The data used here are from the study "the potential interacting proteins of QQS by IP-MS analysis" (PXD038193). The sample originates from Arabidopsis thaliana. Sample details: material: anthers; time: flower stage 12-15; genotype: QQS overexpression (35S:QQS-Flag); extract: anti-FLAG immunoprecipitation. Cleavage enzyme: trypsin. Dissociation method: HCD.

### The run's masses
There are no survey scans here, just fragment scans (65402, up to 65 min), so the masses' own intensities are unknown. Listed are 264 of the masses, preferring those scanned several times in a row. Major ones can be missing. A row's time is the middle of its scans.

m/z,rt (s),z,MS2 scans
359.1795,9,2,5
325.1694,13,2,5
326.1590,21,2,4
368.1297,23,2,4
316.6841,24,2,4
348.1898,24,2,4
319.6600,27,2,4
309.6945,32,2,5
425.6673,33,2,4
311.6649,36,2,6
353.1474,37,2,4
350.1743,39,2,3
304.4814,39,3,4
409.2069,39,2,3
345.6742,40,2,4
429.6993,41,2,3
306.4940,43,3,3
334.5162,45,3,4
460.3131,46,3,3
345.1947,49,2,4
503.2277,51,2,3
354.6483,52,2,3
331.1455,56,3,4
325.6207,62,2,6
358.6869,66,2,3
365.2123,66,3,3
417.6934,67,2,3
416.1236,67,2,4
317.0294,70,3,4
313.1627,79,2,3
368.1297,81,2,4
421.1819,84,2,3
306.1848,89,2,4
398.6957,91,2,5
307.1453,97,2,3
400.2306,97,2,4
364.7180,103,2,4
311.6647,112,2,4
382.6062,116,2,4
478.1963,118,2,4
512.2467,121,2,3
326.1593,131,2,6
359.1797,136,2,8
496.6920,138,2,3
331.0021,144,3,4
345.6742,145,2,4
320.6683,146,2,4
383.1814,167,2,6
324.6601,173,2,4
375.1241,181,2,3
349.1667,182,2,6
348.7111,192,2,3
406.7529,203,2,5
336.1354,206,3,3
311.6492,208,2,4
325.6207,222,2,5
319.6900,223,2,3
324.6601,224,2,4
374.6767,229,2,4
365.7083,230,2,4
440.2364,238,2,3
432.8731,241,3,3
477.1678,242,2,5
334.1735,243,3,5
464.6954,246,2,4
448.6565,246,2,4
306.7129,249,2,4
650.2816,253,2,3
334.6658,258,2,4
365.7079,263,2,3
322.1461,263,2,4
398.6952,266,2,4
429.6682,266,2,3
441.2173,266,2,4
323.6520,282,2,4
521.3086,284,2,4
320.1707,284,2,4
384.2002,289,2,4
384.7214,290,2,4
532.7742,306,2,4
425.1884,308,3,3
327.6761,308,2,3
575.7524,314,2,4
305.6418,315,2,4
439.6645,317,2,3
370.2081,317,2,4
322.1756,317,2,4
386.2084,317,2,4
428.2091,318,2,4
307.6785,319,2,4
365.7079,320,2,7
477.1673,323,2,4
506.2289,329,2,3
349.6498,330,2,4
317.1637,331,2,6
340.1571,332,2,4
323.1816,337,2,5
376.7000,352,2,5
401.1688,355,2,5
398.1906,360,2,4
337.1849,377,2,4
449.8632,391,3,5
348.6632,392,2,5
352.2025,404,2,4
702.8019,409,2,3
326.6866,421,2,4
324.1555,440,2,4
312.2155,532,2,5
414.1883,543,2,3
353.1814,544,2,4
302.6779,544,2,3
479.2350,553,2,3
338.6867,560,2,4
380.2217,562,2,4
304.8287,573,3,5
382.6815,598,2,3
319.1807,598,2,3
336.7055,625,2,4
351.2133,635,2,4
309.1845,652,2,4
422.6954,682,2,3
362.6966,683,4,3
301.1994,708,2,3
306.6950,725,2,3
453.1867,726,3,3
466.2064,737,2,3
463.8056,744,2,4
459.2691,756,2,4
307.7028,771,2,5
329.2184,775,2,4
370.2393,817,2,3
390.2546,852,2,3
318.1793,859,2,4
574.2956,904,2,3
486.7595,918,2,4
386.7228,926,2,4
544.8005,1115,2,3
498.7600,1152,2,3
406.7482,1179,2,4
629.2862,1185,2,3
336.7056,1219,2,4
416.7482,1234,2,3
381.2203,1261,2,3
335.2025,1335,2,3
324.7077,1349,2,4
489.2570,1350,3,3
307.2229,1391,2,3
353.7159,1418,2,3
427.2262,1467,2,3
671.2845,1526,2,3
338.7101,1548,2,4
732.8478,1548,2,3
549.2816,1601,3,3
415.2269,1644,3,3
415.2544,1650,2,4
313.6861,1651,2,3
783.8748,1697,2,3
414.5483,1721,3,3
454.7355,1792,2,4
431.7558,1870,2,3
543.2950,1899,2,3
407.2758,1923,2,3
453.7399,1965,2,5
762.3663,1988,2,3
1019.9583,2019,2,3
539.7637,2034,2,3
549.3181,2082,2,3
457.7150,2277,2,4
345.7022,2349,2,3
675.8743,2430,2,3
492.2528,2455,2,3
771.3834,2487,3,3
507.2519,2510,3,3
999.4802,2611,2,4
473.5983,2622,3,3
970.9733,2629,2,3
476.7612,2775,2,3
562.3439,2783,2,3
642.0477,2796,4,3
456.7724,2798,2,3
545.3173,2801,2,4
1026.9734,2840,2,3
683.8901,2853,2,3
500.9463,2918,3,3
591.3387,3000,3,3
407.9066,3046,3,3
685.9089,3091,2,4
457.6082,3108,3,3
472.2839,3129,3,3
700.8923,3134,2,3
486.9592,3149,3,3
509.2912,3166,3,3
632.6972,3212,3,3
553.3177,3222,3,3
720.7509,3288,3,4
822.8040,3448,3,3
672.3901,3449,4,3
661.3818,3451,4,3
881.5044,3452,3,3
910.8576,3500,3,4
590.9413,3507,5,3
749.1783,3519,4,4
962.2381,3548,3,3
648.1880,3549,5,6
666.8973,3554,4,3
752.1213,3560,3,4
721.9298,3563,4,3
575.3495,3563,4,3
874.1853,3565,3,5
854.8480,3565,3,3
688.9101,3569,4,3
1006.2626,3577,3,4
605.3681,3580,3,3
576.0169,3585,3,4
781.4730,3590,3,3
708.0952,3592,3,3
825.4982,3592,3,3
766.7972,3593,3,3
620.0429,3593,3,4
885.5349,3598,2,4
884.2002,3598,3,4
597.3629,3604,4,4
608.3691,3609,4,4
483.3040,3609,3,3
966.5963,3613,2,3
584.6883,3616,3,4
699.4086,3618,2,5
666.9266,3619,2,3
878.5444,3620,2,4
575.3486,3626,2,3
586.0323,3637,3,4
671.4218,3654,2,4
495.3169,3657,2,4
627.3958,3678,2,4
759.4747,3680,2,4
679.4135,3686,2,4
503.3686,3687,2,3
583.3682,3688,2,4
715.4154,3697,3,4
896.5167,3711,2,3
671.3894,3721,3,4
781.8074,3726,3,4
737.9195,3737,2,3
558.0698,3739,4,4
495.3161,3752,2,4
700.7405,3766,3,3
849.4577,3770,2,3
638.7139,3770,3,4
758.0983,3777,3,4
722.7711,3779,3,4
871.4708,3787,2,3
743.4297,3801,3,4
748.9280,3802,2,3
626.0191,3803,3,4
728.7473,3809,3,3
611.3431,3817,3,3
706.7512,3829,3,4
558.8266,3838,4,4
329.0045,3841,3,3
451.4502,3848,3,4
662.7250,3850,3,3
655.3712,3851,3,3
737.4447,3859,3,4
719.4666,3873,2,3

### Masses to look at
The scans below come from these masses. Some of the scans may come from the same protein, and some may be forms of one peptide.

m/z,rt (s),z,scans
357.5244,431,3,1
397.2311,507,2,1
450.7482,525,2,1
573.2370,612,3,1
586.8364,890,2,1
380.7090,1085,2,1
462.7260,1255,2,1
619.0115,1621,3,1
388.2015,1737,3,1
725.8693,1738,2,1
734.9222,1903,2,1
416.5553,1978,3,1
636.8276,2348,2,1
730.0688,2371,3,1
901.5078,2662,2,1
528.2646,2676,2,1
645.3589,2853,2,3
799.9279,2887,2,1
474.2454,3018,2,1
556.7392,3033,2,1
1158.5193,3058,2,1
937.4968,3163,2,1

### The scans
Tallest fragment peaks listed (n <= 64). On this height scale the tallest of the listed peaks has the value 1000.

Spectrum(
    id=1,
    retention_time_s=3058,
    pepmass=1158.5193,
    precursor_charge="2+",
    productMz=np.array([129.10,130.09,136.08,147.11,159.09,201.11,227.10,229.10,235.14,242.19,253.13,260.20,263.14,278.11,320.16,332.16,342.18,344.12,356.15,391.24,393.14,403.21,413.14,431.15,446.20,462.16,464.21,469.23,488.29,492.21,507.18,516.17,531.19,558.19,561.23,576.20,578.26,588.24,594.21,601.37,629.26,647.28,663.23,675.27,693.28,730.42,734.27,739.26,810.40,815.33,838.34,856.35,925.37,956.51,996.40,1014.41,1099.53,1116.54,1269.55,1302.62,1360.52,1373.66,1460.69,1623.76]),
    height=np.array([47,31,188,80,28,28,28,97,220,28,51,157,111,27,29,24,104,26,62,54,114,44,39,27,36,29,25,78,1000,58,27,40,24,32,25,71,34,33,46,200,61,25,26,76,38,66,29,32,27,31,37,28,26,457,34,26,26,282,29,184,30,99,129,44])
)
Likeliest peptide: VYGGDGGSYSAWC[Carbamidomethyl]PEELPMLK
Assignment confidence: almost certain
Protein: hypothetical protein (AT9943_LOCUS613, A0A7G2DV64)
Matched peaks: 147.11 -> y1; 260.20 -> y2; 391.24 -> y3; 488.29 -> y4; 601.37 -> y5; 730.42 -> y6; 956.51 -> y8; 1116.54 -> y9; 1302.62 -> y10; 1373.66 -> y11; 1460.69 -> y12; 1623.76 -> y13; 263.14 -> b2; 320.16 -> b3; 492.21 -> b5; 693.28 -> b8; 856.35 -> b9; 1014.41 -> b11; 1360.52 -> b13; 129.10 -> y1-H2O; 130.09 -> y1-NH3; 242.19 -> y2-H2O; 588.24 -> b7-H2O; 675.27 -> b8-H2O; 838.34 -> b9-H2O; 925.37 -> b10-H2O; 996.40 -> b11-H2O; 235.14 -> a2; 464.21 -> a5; 201.11 -> internal PM-CO; 227.10 -> internal PE; 229.10 -> internal PM; 278.11 -> internal YGG; 342.18 -> internal LPM; 393.14 -> internal YGGD; 469.23 -> internal PEEL; 516.17 -> internal C[Carbamidomethyl]PEE; 136.08 -> imm Y; 159.09 -> imm W

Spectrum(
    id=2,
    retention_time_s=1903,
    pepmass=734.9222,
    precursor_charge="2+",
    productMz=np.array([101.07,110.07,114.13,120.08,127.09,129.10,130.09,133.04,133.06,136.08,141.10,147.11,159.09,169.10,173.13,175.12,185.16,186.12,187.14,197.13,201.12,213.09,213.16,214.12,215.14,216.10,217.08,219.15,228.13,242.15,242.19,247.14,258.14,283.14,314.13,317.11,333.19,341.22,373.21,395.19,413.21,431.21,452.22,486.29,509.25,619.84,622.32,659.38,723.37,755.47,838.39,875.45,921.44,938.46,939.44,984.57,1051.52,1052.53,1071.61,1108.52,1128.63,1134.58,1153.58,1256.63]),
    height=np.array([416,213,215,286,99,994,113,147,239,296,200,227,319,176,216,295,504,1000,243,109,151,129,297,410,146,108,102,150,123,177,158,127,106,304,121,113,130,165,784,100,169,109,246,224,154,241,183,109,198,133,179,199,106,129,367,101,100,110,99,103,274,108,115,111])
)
Likeliest peptide: VLQGSGTAGIVLPEK
Assignment confidence: almost certain
Protein: hypothetical protein (AT9943_LOCUS613, A0A7G2DV64)
Matched peaks: 147.11 -> y1; 373.21 -> y3; 486.29 -> y4; 755.47 -> y7; 984.57 -> y10; 1071.61 -> y11; 1128.63 -> y12; 213.16 -> b2; 341.22 -> b3; 129.10 -> y1-H2O; 130.09 -> y1-NH3; 258.14 -> y2-H2O; 619.84 -> y13-H2O++; 185.16 -> a2; 242.15 -> internal AGI; 101.07 -> imm Q

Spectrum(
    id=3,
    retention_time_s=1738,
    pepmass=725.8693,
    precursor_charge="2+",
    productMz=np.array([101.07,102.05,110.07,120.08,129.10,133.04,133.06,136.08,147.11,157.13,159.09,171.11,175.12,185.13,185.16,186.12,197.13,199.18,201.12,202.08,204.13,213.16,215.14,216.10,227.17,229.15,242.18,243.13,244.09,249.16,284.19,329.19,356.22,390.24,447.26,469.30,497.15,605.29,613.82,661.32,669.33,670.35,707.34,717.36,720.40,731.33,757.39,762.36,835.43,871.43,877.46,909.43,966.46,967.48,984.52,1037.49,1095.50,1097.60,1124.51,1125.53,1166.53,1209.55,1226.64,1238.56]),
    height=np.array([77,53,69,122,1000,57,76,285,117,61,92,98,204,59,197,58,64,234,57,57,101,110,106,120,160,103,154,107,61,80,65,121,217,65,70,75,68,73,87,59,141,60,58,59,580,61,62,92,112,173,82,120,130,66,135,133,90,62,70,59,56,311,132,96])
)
Likeliest peptide: VLNSQFTDEELR
Assignment confidence: highly likely
Protein: O-fucosyltransferase 31 (OFUT31, Q7Y030) (or a close relative)
Matched peaks: 175.12 -> y1; 661.32 -> y5; 762.36 -> y6; 909.43 -> y7; 1037.49 -> y8; 1238.56 -> y10; 213.16 -> b2; 185.16 -> a2; 101.07 -> imm Q; 102.05 -> imm E; 120.08 -> imm F
Probable co-eluting peptide: IKNEMDPSLTFR, charge 2, m/z 725.87; its peaks: 242.18 -> b2; 720.40 -> y6; 835.43 -> y7; 966.46 -> y8; 1209.55 -> y10

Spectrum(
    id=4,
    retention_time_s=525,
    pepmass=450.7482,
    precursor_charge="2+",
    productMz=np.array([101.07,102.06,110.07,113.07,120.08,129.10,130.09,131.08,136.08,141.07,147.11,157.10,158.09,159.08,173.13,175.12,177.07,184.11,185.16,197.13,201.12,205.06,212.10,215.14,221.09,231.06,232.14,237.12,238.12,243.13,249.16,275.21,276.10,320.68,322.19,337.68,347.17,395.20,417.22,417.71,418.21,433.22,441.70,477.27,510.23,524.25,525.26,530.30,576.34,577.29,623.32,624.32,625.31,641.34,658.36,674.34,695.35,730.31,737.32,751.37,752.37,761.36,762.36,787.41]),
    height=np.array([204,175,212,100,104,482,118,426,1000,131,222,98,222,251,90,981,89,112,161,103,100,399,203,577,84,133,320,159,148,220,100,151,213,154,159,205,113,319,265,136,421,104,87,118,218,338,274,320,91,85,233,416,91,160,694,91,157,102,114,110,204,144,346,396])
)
Likeliest peptide: IEQLNQR
Assignment confidence: almost certain
Protein: Endoplasmic reticulum transmembrane protein (MKP11.4, Q9FFJ0)
Matched peaks: 175.12 -> y1; 417.22 -> y3; 530.30 -> y4; 658.36 -> y5; 787.41 -> y6; 243.13 -> b2; 158.09 -> y1-NH3; 641.34 -> y5-NH3; 215.14 -> a2; 101.07 -> imm Q; 102.06 -> imm E

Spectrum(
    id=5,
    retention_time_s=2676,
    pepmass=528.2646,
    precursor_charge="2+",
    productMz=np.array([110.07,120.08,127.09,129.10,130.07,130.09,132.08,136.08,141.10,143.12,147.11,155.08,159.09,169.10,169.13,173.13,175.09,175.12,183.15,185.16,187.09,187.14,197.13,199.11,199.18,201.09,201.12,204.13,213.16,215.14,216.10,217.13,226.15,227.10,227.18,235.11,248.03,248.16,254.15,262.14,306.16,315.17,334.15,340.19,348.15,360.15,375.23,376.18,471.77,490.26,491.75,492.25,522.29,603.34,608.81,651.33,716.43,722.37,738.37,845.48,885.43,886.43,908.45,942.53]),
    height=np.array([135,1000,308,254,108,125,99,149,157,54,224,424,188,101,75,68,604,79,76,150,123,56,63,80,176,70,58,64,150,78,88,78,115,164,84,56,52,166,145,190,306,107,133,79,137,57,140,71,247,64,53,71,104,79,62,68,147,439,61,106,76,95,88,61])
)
Likeliest peptide: FWAEFIDK
Assignment confidence: almost certain
Protein: Glutathione S-transferase U26 (GSTU26, Q9SHH8)
Matched peaks: 147.11 -> y1; 262.14 -> y2; 375.23 -> y3; 522.29 -> y4; 651.33 -> y5; 722.37 -> y6; 908.45 -> y7; 334.15 -> b2; 129.10 -> y1-H2O; 130.09 -> y1-NH3; 306.16 -> a2; 348.15 -> internal AEF; 376.18 -> internal FID; 120.08 -> imm F; 159.09 -> imm W
Probable co-eluting peptide: IPELLDLSR, charge 2, m/z 528.31; its peaks: 175.12 -> y1; 340.19 -> b3; 490.26 -> y4; 603.34 -> y5; 716.43 -> y6; 942.53 -> y8

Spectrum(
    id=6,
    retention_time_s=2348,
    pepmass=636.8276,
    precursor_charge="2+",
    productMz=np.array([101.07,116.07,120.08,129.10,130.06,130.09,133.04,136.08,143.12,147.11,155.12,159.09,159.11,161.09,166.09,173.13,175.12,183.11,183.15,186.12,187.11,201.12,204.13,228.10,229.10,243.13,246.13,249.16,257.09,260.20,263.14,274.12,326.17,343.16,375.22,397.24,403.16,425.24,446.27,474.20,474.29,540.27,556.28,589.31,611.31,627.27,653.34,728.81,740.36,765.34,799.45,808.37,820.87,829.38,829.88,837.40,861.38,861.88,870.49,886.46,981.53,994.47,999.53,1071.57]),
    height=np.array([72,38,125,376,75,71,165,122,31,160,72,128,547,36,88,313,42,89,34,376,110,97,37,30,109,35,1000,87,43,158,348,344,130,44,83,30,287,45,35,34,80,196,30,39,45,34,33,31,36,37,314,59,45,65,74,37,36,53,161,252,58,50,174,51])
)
Likeliest peptide: C[Carbamidomethyl]LEAPLDVDIK
Assignment confidence: almost certain
Protein: hypothetical protein (AT9943_LOCUS613, A0A7G2DV64)
Matched peaks: 147.11 -> y1; 260.20 -> y2; 375.22 -> y3; 474.29 -> y4; 589.31 -> y5; 799.45 -> y7; 870.49 -> y8; 999.53 -> y9; 274.12 -> b2; 403.16 -> b3; 474.20 -> b4; 129.10 -> y1-H2O; 130.09 -> y1-NH3; 981.53 -> y9-H2O; 133.04 -> a1; 246.13 -> a2; 326.17 -> internal PLD; 425.24 -> internal PLDV; 540.27 -> internal PLDVD

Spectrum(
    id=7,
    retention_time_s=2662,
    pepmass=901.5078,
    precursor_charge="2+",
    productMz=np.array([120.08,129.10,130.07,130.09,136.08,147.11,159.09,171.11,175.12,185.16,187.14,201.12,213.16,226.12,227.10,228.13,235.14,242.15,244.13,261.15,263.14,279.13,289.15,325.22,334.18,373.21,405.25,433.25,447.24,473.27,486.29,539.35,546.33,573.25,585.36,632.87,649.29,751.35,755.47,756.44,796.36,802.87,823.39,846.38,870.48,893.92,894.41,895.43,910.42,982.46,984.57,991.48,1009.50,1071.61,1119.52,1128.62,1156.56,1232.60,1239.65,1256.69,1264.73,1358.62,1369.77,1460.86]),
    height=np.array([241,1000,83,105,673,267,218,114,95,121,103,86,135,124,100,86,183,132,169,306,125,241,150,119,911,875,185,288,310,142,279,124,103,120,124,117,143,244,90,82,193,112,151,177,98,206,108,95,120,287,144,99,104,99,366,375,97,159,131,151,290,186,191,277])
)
Against scan 2, this peptide measures about 333.17 Da heavier. Recurring here: scan 2's y1, y3, y4, y7, y10, y11 and y12. Shifted by that mass: that scan's b2 to 546.33 (b5 here).
Likeliest peptide: VAYVLQGSGTAGIVLPEK
Assignment confidence: almost certain
Protein: hypothetical protein (AT9943_LOCUS613, A0A7G2DV64)
Matched peaks: 147.11 -> y1; 373.21 -> y3; 486.29 -> y4; 585.36 -> y5; 755.47 -> y7; 984.57 -> y10; 1071.61 -> y11; 1128.62 -> y12; 1256.69 -> y13; 1369.77 -> y14; 171.11 -> b2; 334.18 -> b3; 433.25 -> b4; 546.33 -> b5; 129.10 -> y1-H2O; 130.09 -> y1-NH3; 1239.65 -> y13-NH3; 405.25 -> a4; 242.15 -> internal AGI; 136.08 -> imm Y

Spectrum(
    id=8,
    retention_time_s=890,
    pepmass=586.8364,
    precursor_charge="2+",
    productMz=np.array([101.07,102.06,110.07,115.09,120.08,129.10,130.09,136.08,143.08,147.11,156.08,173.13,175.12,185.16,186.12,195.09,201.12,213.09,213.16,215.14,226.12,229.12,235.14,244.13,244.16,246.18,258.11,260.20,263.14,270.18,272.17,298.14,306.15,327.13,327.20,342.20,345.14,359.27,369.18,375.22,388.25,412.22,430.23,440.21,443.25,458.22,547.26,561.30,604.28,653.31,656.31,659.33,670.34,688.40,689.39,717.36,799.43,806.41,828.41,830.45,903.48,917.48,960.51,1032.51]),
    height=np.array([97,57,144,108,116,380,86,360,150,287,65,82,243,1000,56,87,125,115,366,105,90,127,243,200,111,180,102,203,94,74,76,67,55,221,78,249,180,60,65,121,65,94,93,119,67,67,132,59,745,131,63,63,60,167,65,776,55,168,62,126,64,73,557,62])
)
Likeliest peptide: LVGSQTGNGIVK
Assignment confidence: almost certain
Protein: hypothetical protein (AT9943_LOCUS613, A0A7G2DV64)
Matched peaks: 147.11 -> y1; 246.18 -> y2; 359.27 -> y3; 688.40 -> y7; 903.48 -> y9; 960.51 -> y10; 213.16 -> b2; 270.18 -> b3; 129.10 -> y1-H2O; 130.09 -> y1-NH3; 799.43 -> y8-NH3; 185.16 -> a2; 226.12 -> internal VGS-H2O; 244.13 -> internal VGS; 101.07 -> imm Q
Probable co-eluting peptide: AADSILGGNNSR, charge 2, m/z 587.79; its peaks: 143.08 -> b2; 175.12 -> y1; 258.11 -> b3; 345.14 -> b4; 458.22 -> b5; 547.26 -> y5; 604.28 -> y6; 717.36 -> y7; 830.45 -> y8; 917.48 -> y9; 1032.51 -> y10

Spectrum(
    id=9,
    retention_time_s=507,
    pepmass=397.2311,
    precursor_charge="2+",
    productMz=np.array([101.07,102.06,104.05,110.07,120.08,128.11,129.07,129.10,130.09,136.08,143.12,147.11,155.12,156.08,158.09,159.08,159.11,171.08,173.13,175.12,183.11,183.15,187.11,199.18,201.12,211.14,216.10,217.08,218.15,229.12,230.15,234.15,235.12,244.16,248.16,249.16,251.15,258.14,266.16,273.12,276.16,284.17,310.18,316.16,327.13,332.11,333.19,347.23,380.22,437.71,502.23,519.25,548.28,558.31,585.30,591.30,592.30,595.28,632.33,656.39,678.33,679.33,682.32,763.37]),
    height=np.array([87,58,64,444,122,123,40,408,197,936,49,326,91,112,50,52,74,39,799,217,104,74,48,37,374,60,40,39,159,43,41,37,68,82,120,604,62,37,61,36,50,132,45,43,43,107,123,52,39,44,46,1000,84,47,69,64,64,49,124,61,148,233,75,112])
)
Likeliest peptide: HPILDAK
Assignment confidence: about even
Protein: Beta-D-xylosidase (AT9943_LOCUS20117, A0A7G2FHC2), if the peptide is right
Matched peaks: 147.11 -> y1; 218.15 -> y2; 656.39 -> y6; 235.12 -> b2; 129.10 -> y1-H2O; 130.09 -> y1-NH3; 201.12 -> y2-NH3; 316.16 -> y3-NH3; 558.31 -> b5-H2O; 110.07 -> imm H

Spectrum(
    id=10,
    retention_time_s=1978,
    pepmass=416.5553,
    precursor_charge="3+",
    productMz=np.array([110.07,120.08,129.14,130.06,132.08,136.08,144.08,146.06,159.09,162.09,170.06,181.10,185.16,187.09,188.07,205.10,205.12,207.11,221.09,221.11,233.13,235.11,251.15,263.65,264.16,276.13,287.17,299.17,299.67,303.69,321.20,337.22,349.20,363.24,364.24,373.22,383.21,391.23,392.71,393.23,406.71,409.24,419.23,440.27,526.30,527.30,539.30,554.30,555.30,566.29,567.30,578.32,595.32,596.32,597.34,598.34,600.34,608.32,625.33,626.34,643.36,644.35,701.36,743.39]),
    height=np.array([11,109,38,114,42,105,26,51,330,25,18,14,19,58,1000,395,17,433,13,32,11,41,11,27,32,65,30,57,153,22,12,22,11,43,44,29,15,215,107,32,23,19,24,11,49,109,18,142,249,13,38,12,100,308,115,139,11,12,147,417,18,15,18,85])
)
Likeliest peptide: unknown

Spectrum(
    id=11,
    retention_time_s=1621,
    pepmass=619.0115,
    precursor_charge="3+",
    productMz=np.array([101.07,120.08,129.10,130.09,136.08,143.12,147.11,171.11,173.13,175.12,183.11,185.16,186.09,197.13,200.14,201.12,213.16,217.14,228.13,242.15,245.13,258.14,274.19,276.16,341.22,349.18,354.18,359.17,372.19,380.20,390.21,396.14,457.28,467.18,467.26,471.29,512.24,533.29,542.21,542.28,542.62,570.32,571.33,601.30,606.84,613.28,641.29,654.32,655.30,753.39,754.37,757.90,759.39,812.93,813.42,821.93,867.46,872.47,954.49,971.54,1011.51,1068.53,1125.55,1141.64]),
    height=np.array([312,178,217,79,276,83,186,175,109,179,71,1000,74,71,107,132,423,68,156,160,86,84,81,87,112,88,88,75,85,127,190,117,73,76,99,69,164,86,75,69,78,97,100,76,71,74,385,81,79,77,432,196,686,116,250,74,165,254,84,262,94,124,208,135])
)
Compared with scan 2, this peptide measures about 386.18 Da heavier. Shared peaks include scan 2's b2, b3 and y1. Shifted by that mass: that scan's y3 to 759.39 (y6 here), y4 to 872.47 (y7 here), y7 to 1141.64 (y10 here).
Likeliest peptide: VLQGSGTAGIVLPEKEEK
Assignment confidence: almost certain
Protein: hypothetical protein (AT9943_LOCUS613, A0A7G2DV64)
Matched peaks: 147.11 -> y1; 276.16 -> y2; 533.29 -> y4; 759.39 -> y6; 380.20 -> y6++; 872.47 -> y7; 971.54 -> y8; 1141.64 -> y10; 571.33 -> y10++; 606.84 -> y11++; 757.90 -> y15++; 821.93 -> y16++; 213.16 -> b2; 341.22 -> b3; 129.10 -> y1-H2O; 130.09 -> y1-NH3; 258.14 -> y2-H2O; 812.93 -> y16-H2O++; 813.42 -> y16-NH3++; 467.26 -> b5-H2O; 753.39 -> b9-H2O; 754.37 -> b9-NH3; 867.46 -> b10-NH3; 185.16 -> a2; 143.12 -> internal GI-CO; 171.11 -> internal GI; 186.09 -> internal QG; 242.15 -> internal LQ; 613.28 -> internal PEKEE; 101.07 -> imm Q

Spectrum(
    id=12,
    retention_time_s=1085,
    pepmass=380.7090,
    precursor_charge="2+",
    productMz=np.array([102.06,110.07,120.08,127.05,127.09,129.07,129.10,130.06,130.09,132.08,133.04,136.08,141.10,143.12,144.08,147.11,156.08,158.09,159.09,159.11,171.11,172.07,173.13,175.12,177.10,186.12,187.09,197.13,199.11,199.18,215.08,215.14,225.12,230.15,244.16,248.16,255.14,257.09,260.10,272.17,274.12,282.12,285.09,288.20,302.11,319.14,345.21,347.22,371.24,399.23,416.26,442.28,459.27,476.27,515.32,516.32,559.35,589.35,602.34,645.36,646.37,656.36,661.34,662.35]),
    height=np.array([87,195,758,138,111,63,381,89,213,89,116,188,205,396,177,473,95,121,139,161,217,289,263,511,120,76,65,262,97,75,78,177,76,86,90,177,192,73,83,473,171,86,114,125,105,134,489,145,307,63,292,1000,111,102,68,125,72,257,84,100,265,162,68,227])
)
Likeliest peptide: NGFAVPR
Assignment confidence: almost certain
Protein: hypothetical protein (AT9943_LOCUS613, A0A7G2DV64)
Matched peaks: 175.12 -> y1; 272.17 -> y2; 371.24 -> y3; 442.28 -> y4; 589.35 -> y5; 646.37 -> y6; 172.07 -> b2; 158.09 -> y1-NH3; 255.14 -> y2-NH3; 302.11 -> b3-NH3; 144.08 -> a2; 120.08 -> imm F

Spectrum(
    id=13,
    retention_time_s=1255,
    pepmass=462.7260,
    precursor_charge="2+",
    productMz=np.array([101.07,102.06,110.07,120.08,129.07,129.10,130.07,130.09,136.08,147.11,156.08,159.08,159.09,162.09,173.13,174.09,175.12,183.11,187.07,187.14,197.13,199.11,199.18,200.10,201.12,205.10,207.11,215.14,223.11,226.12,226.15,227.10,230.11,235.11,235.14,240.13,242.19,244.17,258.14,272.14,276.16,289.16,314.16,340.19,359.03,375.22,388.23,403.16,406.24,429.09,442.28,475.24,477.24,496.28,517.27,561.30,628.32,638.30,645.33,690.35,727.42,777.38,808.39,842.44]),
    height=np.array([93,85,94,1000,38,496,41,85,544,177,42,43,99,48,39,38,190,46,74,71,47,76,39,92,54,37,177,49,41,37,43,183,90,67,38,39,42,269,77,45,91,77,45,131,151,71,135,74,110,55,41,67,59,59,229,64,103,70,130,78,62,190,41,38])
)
Likeliest peptide: FSEWVEK
Assignment confidence: almost certain
Protein: DNA replication licensing factor MCM4 (MCM4, Q0WVF5)
Matched peaks: 147.11 -> y1; 276.16 -> y2; 375.22 -> y3; 561.30 -> y4; 690.35 -> y5; 777.38 -> y6; 235.11 -> b2; 129.10 -> y1-H2O; 130.09 -> y1-NH3; 258.14 -> y2-H2O; 207.11 -> a2; 403.16 -> internal SEW; 102.06 -> imm E; 120.08 -> imm F; 159.09 -> imm W

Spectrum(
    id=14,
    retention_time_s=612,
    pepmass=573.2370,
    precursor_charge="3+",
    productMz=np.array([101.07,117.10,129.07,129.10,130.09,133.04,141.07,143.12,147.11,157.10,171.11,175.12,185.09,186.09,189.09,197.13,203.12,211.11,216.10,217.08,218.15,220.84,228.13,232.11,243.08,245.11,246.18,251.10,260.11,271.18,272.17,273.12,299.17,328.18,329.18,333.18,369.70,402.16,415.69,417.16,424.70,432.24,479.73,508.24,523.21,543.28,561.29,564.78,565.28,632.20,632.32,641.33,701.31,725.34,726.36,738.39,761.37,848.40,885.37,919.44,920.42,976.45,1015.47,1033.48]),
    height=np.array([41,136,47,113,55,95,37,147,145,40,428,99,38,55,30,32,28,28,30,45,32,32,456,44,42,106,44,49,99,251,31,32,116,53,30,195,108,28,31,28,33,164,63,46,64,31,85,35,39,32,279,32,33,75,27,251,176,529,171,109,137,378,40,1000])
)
Likeliest peptide: PSC[Carbamidomethyl]DGDSC[Carbamidomethyl]TPSEHLR
Assignment confidence: about even
Next best: C[Carbamidomethyl]C[Carbamidomethyl]WDPHSQSQVADK - less likely
The evidence is split between these peptides.
Protein: Endoplasmic reticulum transmembrane protein (MKP11.4, Q9FFJ0), if the peptide is right
Matched peaks under the best match: 175.12 -> y1; 641.33 -> y5; 738.39 -> y6; 369.70 -> y6++; 185.09 -> b2; 632.20 -> b6; 271.18 -> y2-NH3; 157.10 -> a2; 133.04 -> imm C(cam)

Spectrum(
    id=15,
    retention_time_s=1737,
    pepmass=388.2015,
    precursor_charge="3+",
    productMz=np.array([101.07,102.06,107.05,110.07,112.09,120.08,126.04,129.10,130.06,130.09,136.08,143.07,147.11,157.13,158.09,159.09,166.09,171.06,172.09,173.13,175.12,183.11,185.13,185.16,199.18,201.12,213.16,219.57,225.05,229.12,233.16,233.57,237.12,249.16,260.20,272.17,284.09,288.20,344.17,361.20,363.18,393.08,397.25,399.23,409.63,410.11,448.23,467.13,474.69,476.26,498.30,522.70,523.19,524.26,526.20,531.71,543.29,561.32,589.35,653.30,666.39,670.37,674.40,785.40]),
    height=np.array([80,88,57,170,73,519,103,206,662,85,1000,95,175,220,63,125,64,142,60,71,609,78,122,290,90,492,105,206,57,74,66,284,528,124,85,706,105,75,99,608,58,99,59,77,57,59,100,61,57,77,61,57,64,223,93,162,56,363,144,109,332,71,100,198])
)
Likeliest peptide: TYIDC[Carbamidomethyl]LHIK
Assignment confidence: almost certain
Protein: DNA replication licensing factor MCM4 (MCM4, Q0WVF5)
Matched peaks: 147.11 -> y1; 260.20 -> y2; 397.25 -> y3; 670.37 -> y5; 785.40 -> y6; 129.10 -> y1-H2O; 130.09 -> y1-NH3; 237.12 -> a2; 524.26 -> internal C[Carbamidomethyl]LHI; 526.20 -> internal DC[Carbamidomethyl]LH; 110.07 -> imm H; 136.08 -> imm Y

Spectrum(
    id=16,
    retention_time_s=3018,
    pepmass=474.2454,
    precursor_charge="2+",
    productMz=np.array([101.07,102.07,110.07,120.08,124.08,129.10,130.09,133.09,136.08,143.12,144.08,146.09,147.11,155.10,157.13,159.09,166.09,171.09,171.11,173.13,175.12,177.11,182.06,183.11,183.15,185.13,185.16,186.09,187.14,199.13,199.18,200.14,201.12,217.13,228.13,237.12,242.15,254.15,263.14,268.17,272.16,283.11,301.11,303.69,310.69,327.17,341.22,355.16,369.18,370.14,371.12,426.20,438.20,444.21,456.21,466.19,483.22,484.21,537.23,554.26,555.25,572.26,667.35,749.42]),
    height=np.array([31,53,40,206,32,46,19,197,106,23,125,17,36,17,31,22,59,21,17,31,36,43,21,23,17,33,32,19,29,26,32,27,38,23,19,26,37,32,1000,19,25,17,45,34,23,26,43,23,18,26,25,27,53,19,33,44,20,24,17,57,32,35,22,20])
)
Likeliest peptide: QGDSIALPF
Assignment confidence: almost certain
Protein: hypothetical protein (AT9943_LOCUS613, A0A7G2DV64)
Matched peaks: 166.09 -> y1; 263.14 -> y2; 186.09 -> b2; 301.11 -> b3; 572.26 -> b6; 283.11 -> b3-H2O; 370.14 -> b4-H2O; 371.12 -> b4-NH3; 483.22 -> b5-H2O; 484.21 -> b5-NH3; 554.26 -> b6-H2O; 555.25 -> b6-NH3; 667.35 -> b7-H2O; 101.07 -> a1; 157.13 -> internal IA-CO; 173.13 -> internal SI-CO; 183.11 -> internal SI-H2O; 185.13 -> internal IA; 201.12 -> internal SI; 254.15 -> internal SIA-H2O; 272.16 -> internal SIA; 120.08 -> imm F

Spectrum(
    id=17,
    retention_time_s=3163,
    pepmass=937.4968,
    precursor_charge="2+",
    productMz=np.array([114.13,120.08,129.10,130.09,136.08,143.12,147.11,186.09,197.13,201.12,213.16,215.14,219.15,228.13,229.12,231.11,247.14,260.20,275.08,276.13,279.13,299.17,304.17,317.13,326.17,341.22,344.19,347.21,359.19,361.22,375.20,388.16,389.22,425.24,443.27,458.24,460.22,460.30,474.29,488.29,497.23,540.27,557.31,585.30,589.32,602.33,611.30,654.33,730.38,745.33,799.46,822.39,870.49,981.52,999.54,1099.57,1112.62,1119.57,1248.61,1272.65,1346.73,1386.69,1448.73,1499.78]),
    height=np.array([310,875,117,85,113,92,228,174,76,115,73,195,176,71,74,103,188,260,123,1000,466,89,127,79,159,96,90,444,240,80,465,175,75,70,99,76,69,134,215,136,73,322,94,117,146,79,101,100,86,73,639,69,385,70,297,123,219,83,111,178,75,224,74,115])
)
Against scan 6, this peptide measures about 601.34 Da heavier. Recurring here: that scan's y1, y2, y4, y5, y7, y8 and y9.
Likeliest peptide: AGFVLNC[Carbamidomethyl]LEAPLDVDIK
Assignment confidence: highly likely
Protein: hypothetical protein (AT9943_LOCUS613, A0A7G2DV64)
Matched peaks: 147.11 -> y1; 260.20 -> y2; 474.29 -> y4; 589.32 -> y5; 799.46 -> y7; 870.49 -> y8; 999.54 -> y9; 1112.62 -> y10; 1272.65 -> y11; 1386.69 -> y12; 276.13 -> b3; 375.20 -> b4; 488.29 -> b5; 602.33 -> b6; 129.10 -> y1-H2O; 130.09 -> y1-NH3; 981.52 -> y9-H2O; 585.30 -> b6-NH3; 745.33 -> b7-NH3; 347.21 -> a4; 201.12 -> internal LD-CO; 213.16 -> internal VL; 219.15 -> internal FV-CO; 228.13 -> internal LN; 229.12 -> internal LD; 247.14 -> internal FV; 275.08 -> internal NC[Carbamidomethyl]; 304.17 -> internal GFV; 326.17 -> internal PLD; 388.16 -> internal LNC[Carbamidomethyl]; 425.24 -> internal PLDV; 540.27 -> internal PLDVD; 120.08 -> imm F

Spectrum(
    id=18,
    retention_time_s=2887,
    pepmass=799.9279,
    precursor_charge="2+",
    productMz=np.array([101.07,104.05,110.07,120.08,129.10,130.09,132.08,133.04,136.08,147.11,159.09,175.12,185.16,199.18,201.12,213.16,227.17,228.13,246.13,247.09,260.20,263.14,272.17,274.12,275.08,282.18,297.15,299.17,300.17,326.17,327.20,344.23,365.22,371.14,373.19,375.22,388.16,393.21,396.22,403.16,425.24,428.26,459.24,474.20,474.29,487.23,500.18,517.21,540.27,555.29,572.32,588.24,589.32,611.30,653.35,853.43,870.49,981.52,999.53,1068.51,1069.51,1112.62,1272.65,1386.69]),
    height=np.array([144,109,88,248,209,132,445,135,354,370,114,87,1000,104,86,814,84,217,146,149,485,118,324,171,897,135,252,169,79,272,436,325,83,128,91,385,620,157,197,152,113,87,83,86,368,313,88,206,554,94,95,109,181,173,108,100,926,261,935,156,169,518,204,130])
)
Compared with scan 17, this peptide measures about 275.14 Da lighter. The peaks in common include that scan's y2, y4, y5, y8, y9, y10, y11 and y12. Shifted by that mass: that scan's b6 to 327.20 (b3 here).
Likeliest peptide: VLNC[Carbamidomethyl]LEAPLDVDIK
Assignment confidence: almost certain
Protein: hypothetical protein (AT9943_LOCUS613, A0A7G2DV64)
Matched peaks: 147.11 -> y1; 260.20 -> y2; 375.22 -> y3; 474.29 -> y4; 589.32 -> y5; 870.49 -> y8; 999.53 -> y9; 1112.62 -> y10; 1272.65 -> y11; 1386.69 -> y12; 213.16 -> b2; 327.20 -> b3; 487.23 -> b4; 129.10 -> y1-H2O; 130.09 -> y1-NH3; 981.52 -> y9-H2O; 185.16 -> a2; 459.24 -> a4; 228.13 -> internal LN; 246.13 -> internal C[Carbamidomethyl]L-CO; 247.09 -> internal NC[Carbamidomethyl]-CO; 274.12 -> internal C[Carbamidomethyl]L; 275.08 -> internal NC[Carbamidomethyl]; 282.18 -> internal APL; 326.17 -> internal PLD; 388.16 -> internal LNC[Carbamidomethyl]; 403.16 -> internal C[Carbamidomethyl]LE; 425.24 -> internal PLDV; 474.20 -> internal C[Carbamidomethyl]LEA; 517.21 -> internal NC[Carbamidomethyl]LE; 540.27 -> internal PLDVD; 653.35 -> internal PLDVDI; 133.04 -> imm C(cam)

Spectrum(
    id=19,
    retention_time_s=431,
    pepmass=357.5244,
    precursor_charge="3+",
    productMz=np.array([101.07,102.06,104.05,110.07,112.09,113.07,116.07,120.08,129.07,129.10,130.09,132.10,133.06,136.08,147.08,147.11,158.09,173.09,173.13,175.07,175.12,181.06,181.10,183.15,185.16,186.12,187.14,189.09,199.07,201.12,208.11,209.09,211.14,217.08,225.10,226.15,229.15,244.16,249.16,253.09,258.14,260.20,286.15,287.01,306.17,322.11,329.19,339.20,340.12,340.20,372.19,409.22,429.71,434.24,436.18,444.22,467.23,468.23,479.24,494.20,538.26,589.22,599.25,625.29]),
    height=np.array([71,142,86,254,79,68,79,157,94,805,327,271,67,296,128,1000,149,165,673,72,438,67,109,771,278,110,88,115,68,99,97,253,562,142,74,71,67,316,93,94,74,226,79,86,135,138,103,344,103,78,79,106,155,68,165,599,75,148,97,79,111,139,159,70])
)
Likeliest peptide: LVDNGKPGDR
Assignment confidence: almost certain
Protein: DNA replication licensing factor MCM4 (MCM4, Q0WVF5)
Matched peaks: 175.12 -> y1; 444.22 -> y4; 372.19 -> y7++; 429.71 -> y8++; 479.24 -> y9++; 158.09 -> y1-NH3; 306.17 -> y6-H2O++; 185.16 -> a2; 112.09 -> imm R-NH3

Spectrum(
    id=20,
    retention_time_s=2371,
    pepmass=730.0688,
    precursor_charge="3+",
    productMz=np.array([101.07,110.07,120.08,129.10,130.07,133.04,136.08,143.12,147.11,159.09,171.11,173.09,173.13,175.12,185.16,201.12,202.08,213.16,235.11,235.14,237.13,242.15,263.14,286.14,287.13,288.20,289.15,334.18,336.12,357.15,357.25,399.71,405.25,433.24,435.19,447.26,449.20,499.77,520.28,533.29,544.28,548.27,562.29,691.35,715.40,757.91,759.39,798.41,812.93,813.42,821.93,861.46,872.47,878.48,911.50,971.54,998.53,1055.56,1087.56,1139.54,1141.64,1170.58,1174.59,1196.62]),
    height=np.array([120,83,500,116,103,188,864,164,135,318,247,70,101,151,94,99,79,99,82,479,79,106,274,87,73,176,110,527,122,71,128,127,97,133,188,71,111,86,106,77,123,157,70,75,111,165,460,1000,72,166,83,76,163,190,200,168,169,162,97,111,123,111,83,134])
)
Relative to scan 11, the neutral mass is about 333.17 Da heavier. Recurring here: that scan's y1, y4, y6, y7, y8, y10, y15++ and y16++.
Likeliest peptide: VAYVLQGSGTAGIVLPEKEEK
Assignment confidence: almost certain
Protein: hypothetical protein (AT9943_LOCUS613, A0A7G2DV64)
Matched peaks: 147.11 -> y1; 533.29 -> y4; 759.39 -> y6; 872.47 -> y7; 971.54 -> y8; 1141.64 -> y10; 757.91 -> y15++; 821.93 -> y16++; 878.48 -> y17++; 171.11 -> b2; 334.18 -> b3; 433.24 -> b4; 129.10 -> y1-H2O; 812.93 -> y16-H2O++; 813.42 -> y16-NH3++; 143.12 -> a2; 405.25 -> a4; 202.08 -> internal GSG; 242.15 -> internal AGI; 287.13 -> internal GTAG; 447.26 -> internal AYVL; 101.07 -> imm Q; 136.08 -> imm Y

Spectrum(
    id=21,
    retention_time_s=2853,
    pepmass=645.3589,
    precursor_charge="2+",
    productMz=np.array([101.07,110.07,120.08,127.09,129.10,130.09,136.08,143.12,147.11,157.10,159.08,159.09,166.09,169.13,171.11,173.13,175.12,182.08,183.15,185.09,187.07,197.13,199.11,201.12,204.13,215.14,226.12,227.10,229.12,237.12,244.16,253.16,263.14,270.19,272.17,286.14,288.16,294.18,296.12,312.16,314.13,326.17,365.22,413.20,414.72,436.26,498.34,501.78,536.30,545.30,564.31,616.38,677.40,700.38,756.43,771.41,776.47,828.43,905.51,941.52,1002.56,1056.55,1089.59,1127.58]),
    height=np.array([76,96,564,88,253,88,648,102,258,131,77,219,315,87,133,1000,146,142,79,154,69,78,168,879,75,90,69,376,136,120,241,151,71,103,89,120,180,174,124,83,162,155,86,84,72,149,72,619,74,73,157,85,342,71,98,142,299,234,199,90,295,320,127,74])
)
Likeliest peptide: SLSPEVLQAAFK
Assignment confidence: almost certain
Protein: hypothetical protein (AT9943_LOCUS613, A0A7G2DV64)
Matched peaks: 147.11 -> y1; 294.18 -> y2; 365.22 -> y3; 436.26 -> y4; 564.31 -> y5; 677.40 -> y6; 776.47 -> y7; 905.51 -> y8; 1002.56 -> y9; 501.78 -> y9++; 1089.59 -> y10; 545.30 -> y10++; 201.12 -> b2; 288.16 -> b3; 129.10 -> y1-H2O; 130.09 -> y1-NH3; 536.30 -> y10-H2O++; 173.13 -> a2; 157.10 -> internal SP-CO; 185.09 -> internal SP; 199.11 -> internal PE-CO; 227.10 -> internal PE; 229.12 -> internal EV; 296.12 -> internal SPE-H2O; 314.13 -> internal SPE; 326.17 -> internal PEV; 413.20 -> internal SPEV; 101.07 -> imm Q; 120.08 -> imm F

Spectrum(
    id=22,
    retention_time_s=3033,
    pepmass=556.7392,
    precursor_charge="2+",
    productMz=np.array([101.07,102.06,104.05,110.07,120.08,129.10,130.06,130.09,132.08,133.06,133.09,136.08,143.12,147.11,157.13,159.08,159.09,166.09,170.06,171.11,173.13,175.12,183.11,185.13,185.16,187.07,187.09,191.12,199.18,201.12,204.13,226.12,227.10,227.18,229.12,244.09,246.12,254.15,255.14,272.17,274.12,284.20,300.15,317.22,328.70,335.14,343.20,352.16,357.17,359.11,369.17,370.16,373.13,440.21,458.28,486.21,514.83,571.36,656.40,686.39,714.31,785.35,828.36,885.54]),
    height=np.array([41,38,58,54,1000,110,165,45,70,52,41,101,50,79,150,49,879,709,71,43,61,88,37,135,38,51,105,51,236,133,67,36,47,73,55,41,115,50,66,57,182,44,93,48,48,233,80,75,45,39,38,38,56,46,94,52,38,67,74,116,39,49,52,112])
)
Likeliest peptide: IADADGMSWF
Assignment confidence: almost certain
Protein: hypothetical protein (AT9943_LOCUS613, A0A7G2DV64)
Matched peaks: 166.09 -> y1; 352.16 -> y2; 185.13 -> b2; 300.15 -> b3; 486.21 -> b5; 157.13 -> a2; 159.08 -> internal AD-CO; 187.07 -> internal AD; 244.09 -> internal ADG; 246.12 -> internal SW-CO; 274.12 -> internal SW; 104.05 -> imm M; 120.08 -> imm F; 159.09 -> imm W

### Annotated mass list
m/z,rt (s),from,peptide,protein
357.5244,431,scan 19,LVDNGKPGDR,MCM4
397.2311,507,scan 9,HPILDAK (uncertain),"Beta-D-xylosidase (A0A7G2FHC2), if the peptide is right"
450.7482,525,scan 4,IEQLNQR,MKP11.4
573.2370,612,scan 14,PSC[Carbamidomethyl]DGDSC[Carbamidomethyl]TPSEHLR (uncertain),"MKP11.4, if the peptide is right"
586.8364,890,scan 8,LVGSQTGNGIVK,hypothetical protein (A0A7G2DV64)
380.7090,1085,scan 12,NGFAVPR,hypothetical protein (A0A7G2DV64)
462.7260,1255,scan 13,FSEWVEK,MCM4
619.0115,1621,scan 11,VLQGSGTAGIVLPEKEEK,hypothetical protein (A0A7G2DV64)
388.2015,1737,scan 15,TYIDC[Carbamidomethyl]LHIK,MCM4
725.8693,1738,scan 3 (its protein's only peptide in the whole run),VLNSQFTDEELR,OFUT31 (or a close relative) (rests on one peptide)
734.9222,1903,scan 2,VLQGSGTAGIVLPEK,hypothetical protein (A0A7G2DV64)
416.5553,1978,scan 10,unknown,-
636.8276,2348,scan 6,C[Carbamidomethyl]LEAPLDVDIK,hypothetical protein (A0A7G2DV64)
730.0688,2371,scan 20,VAYVLQGSGTAGIVLPEKEEK,hypothetical protein (A0A7G2DV64)
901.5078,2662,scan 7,VAYVLQGSGTAGIVLPEK,hypothetical protein (A0A7G2DV64)
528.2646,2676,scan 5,FWAEFIDK,GSTU26
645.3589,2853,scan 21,SLSPEVLQAAFK,hypothetical protein (A0A7G2DV64)
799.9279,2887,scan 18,VLNC[Carbamidomethyl]LEAPLDVDIK,hypothetical protein (A0A7G2DV64)
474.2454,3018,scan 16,QGDSIALPF,hypothetical protein (A0A7G2DV64)
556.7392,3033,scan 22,IADADGMSWF,hypothetical protein (A0A7G2DV64)
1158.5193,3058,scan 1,VYGGDGGSYSAWC[Carbamidomethyl]PEELPMLK,hypothetical protein (A0A7G2DV64)
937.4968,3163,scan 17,AGFVLNC[Carbamidomethyl]LEAPLDVDIK,hypothetical protein (A0A7G2DV64)

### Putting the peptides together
- Scans 1, 2, 6, 7, 8, 11, 12, 16, 17, 18, 20, 21 and 22: 13 peptides of hypothetical protein (AT9943_LOCUS613, A0A7G2DV64). These scans cover residues 13-33, 47-53, 60-80, 86-94, 159-170, 186-202, 290-299 and 321-332 of its 703 residues.
- Scans 13, 15 and 19: 3 peptides of DNA replication licensing factor MCM4 (MCM4, Q0WVF5). These scans cover residues 346-355, 382-390 and 728-734 of its 847 residues.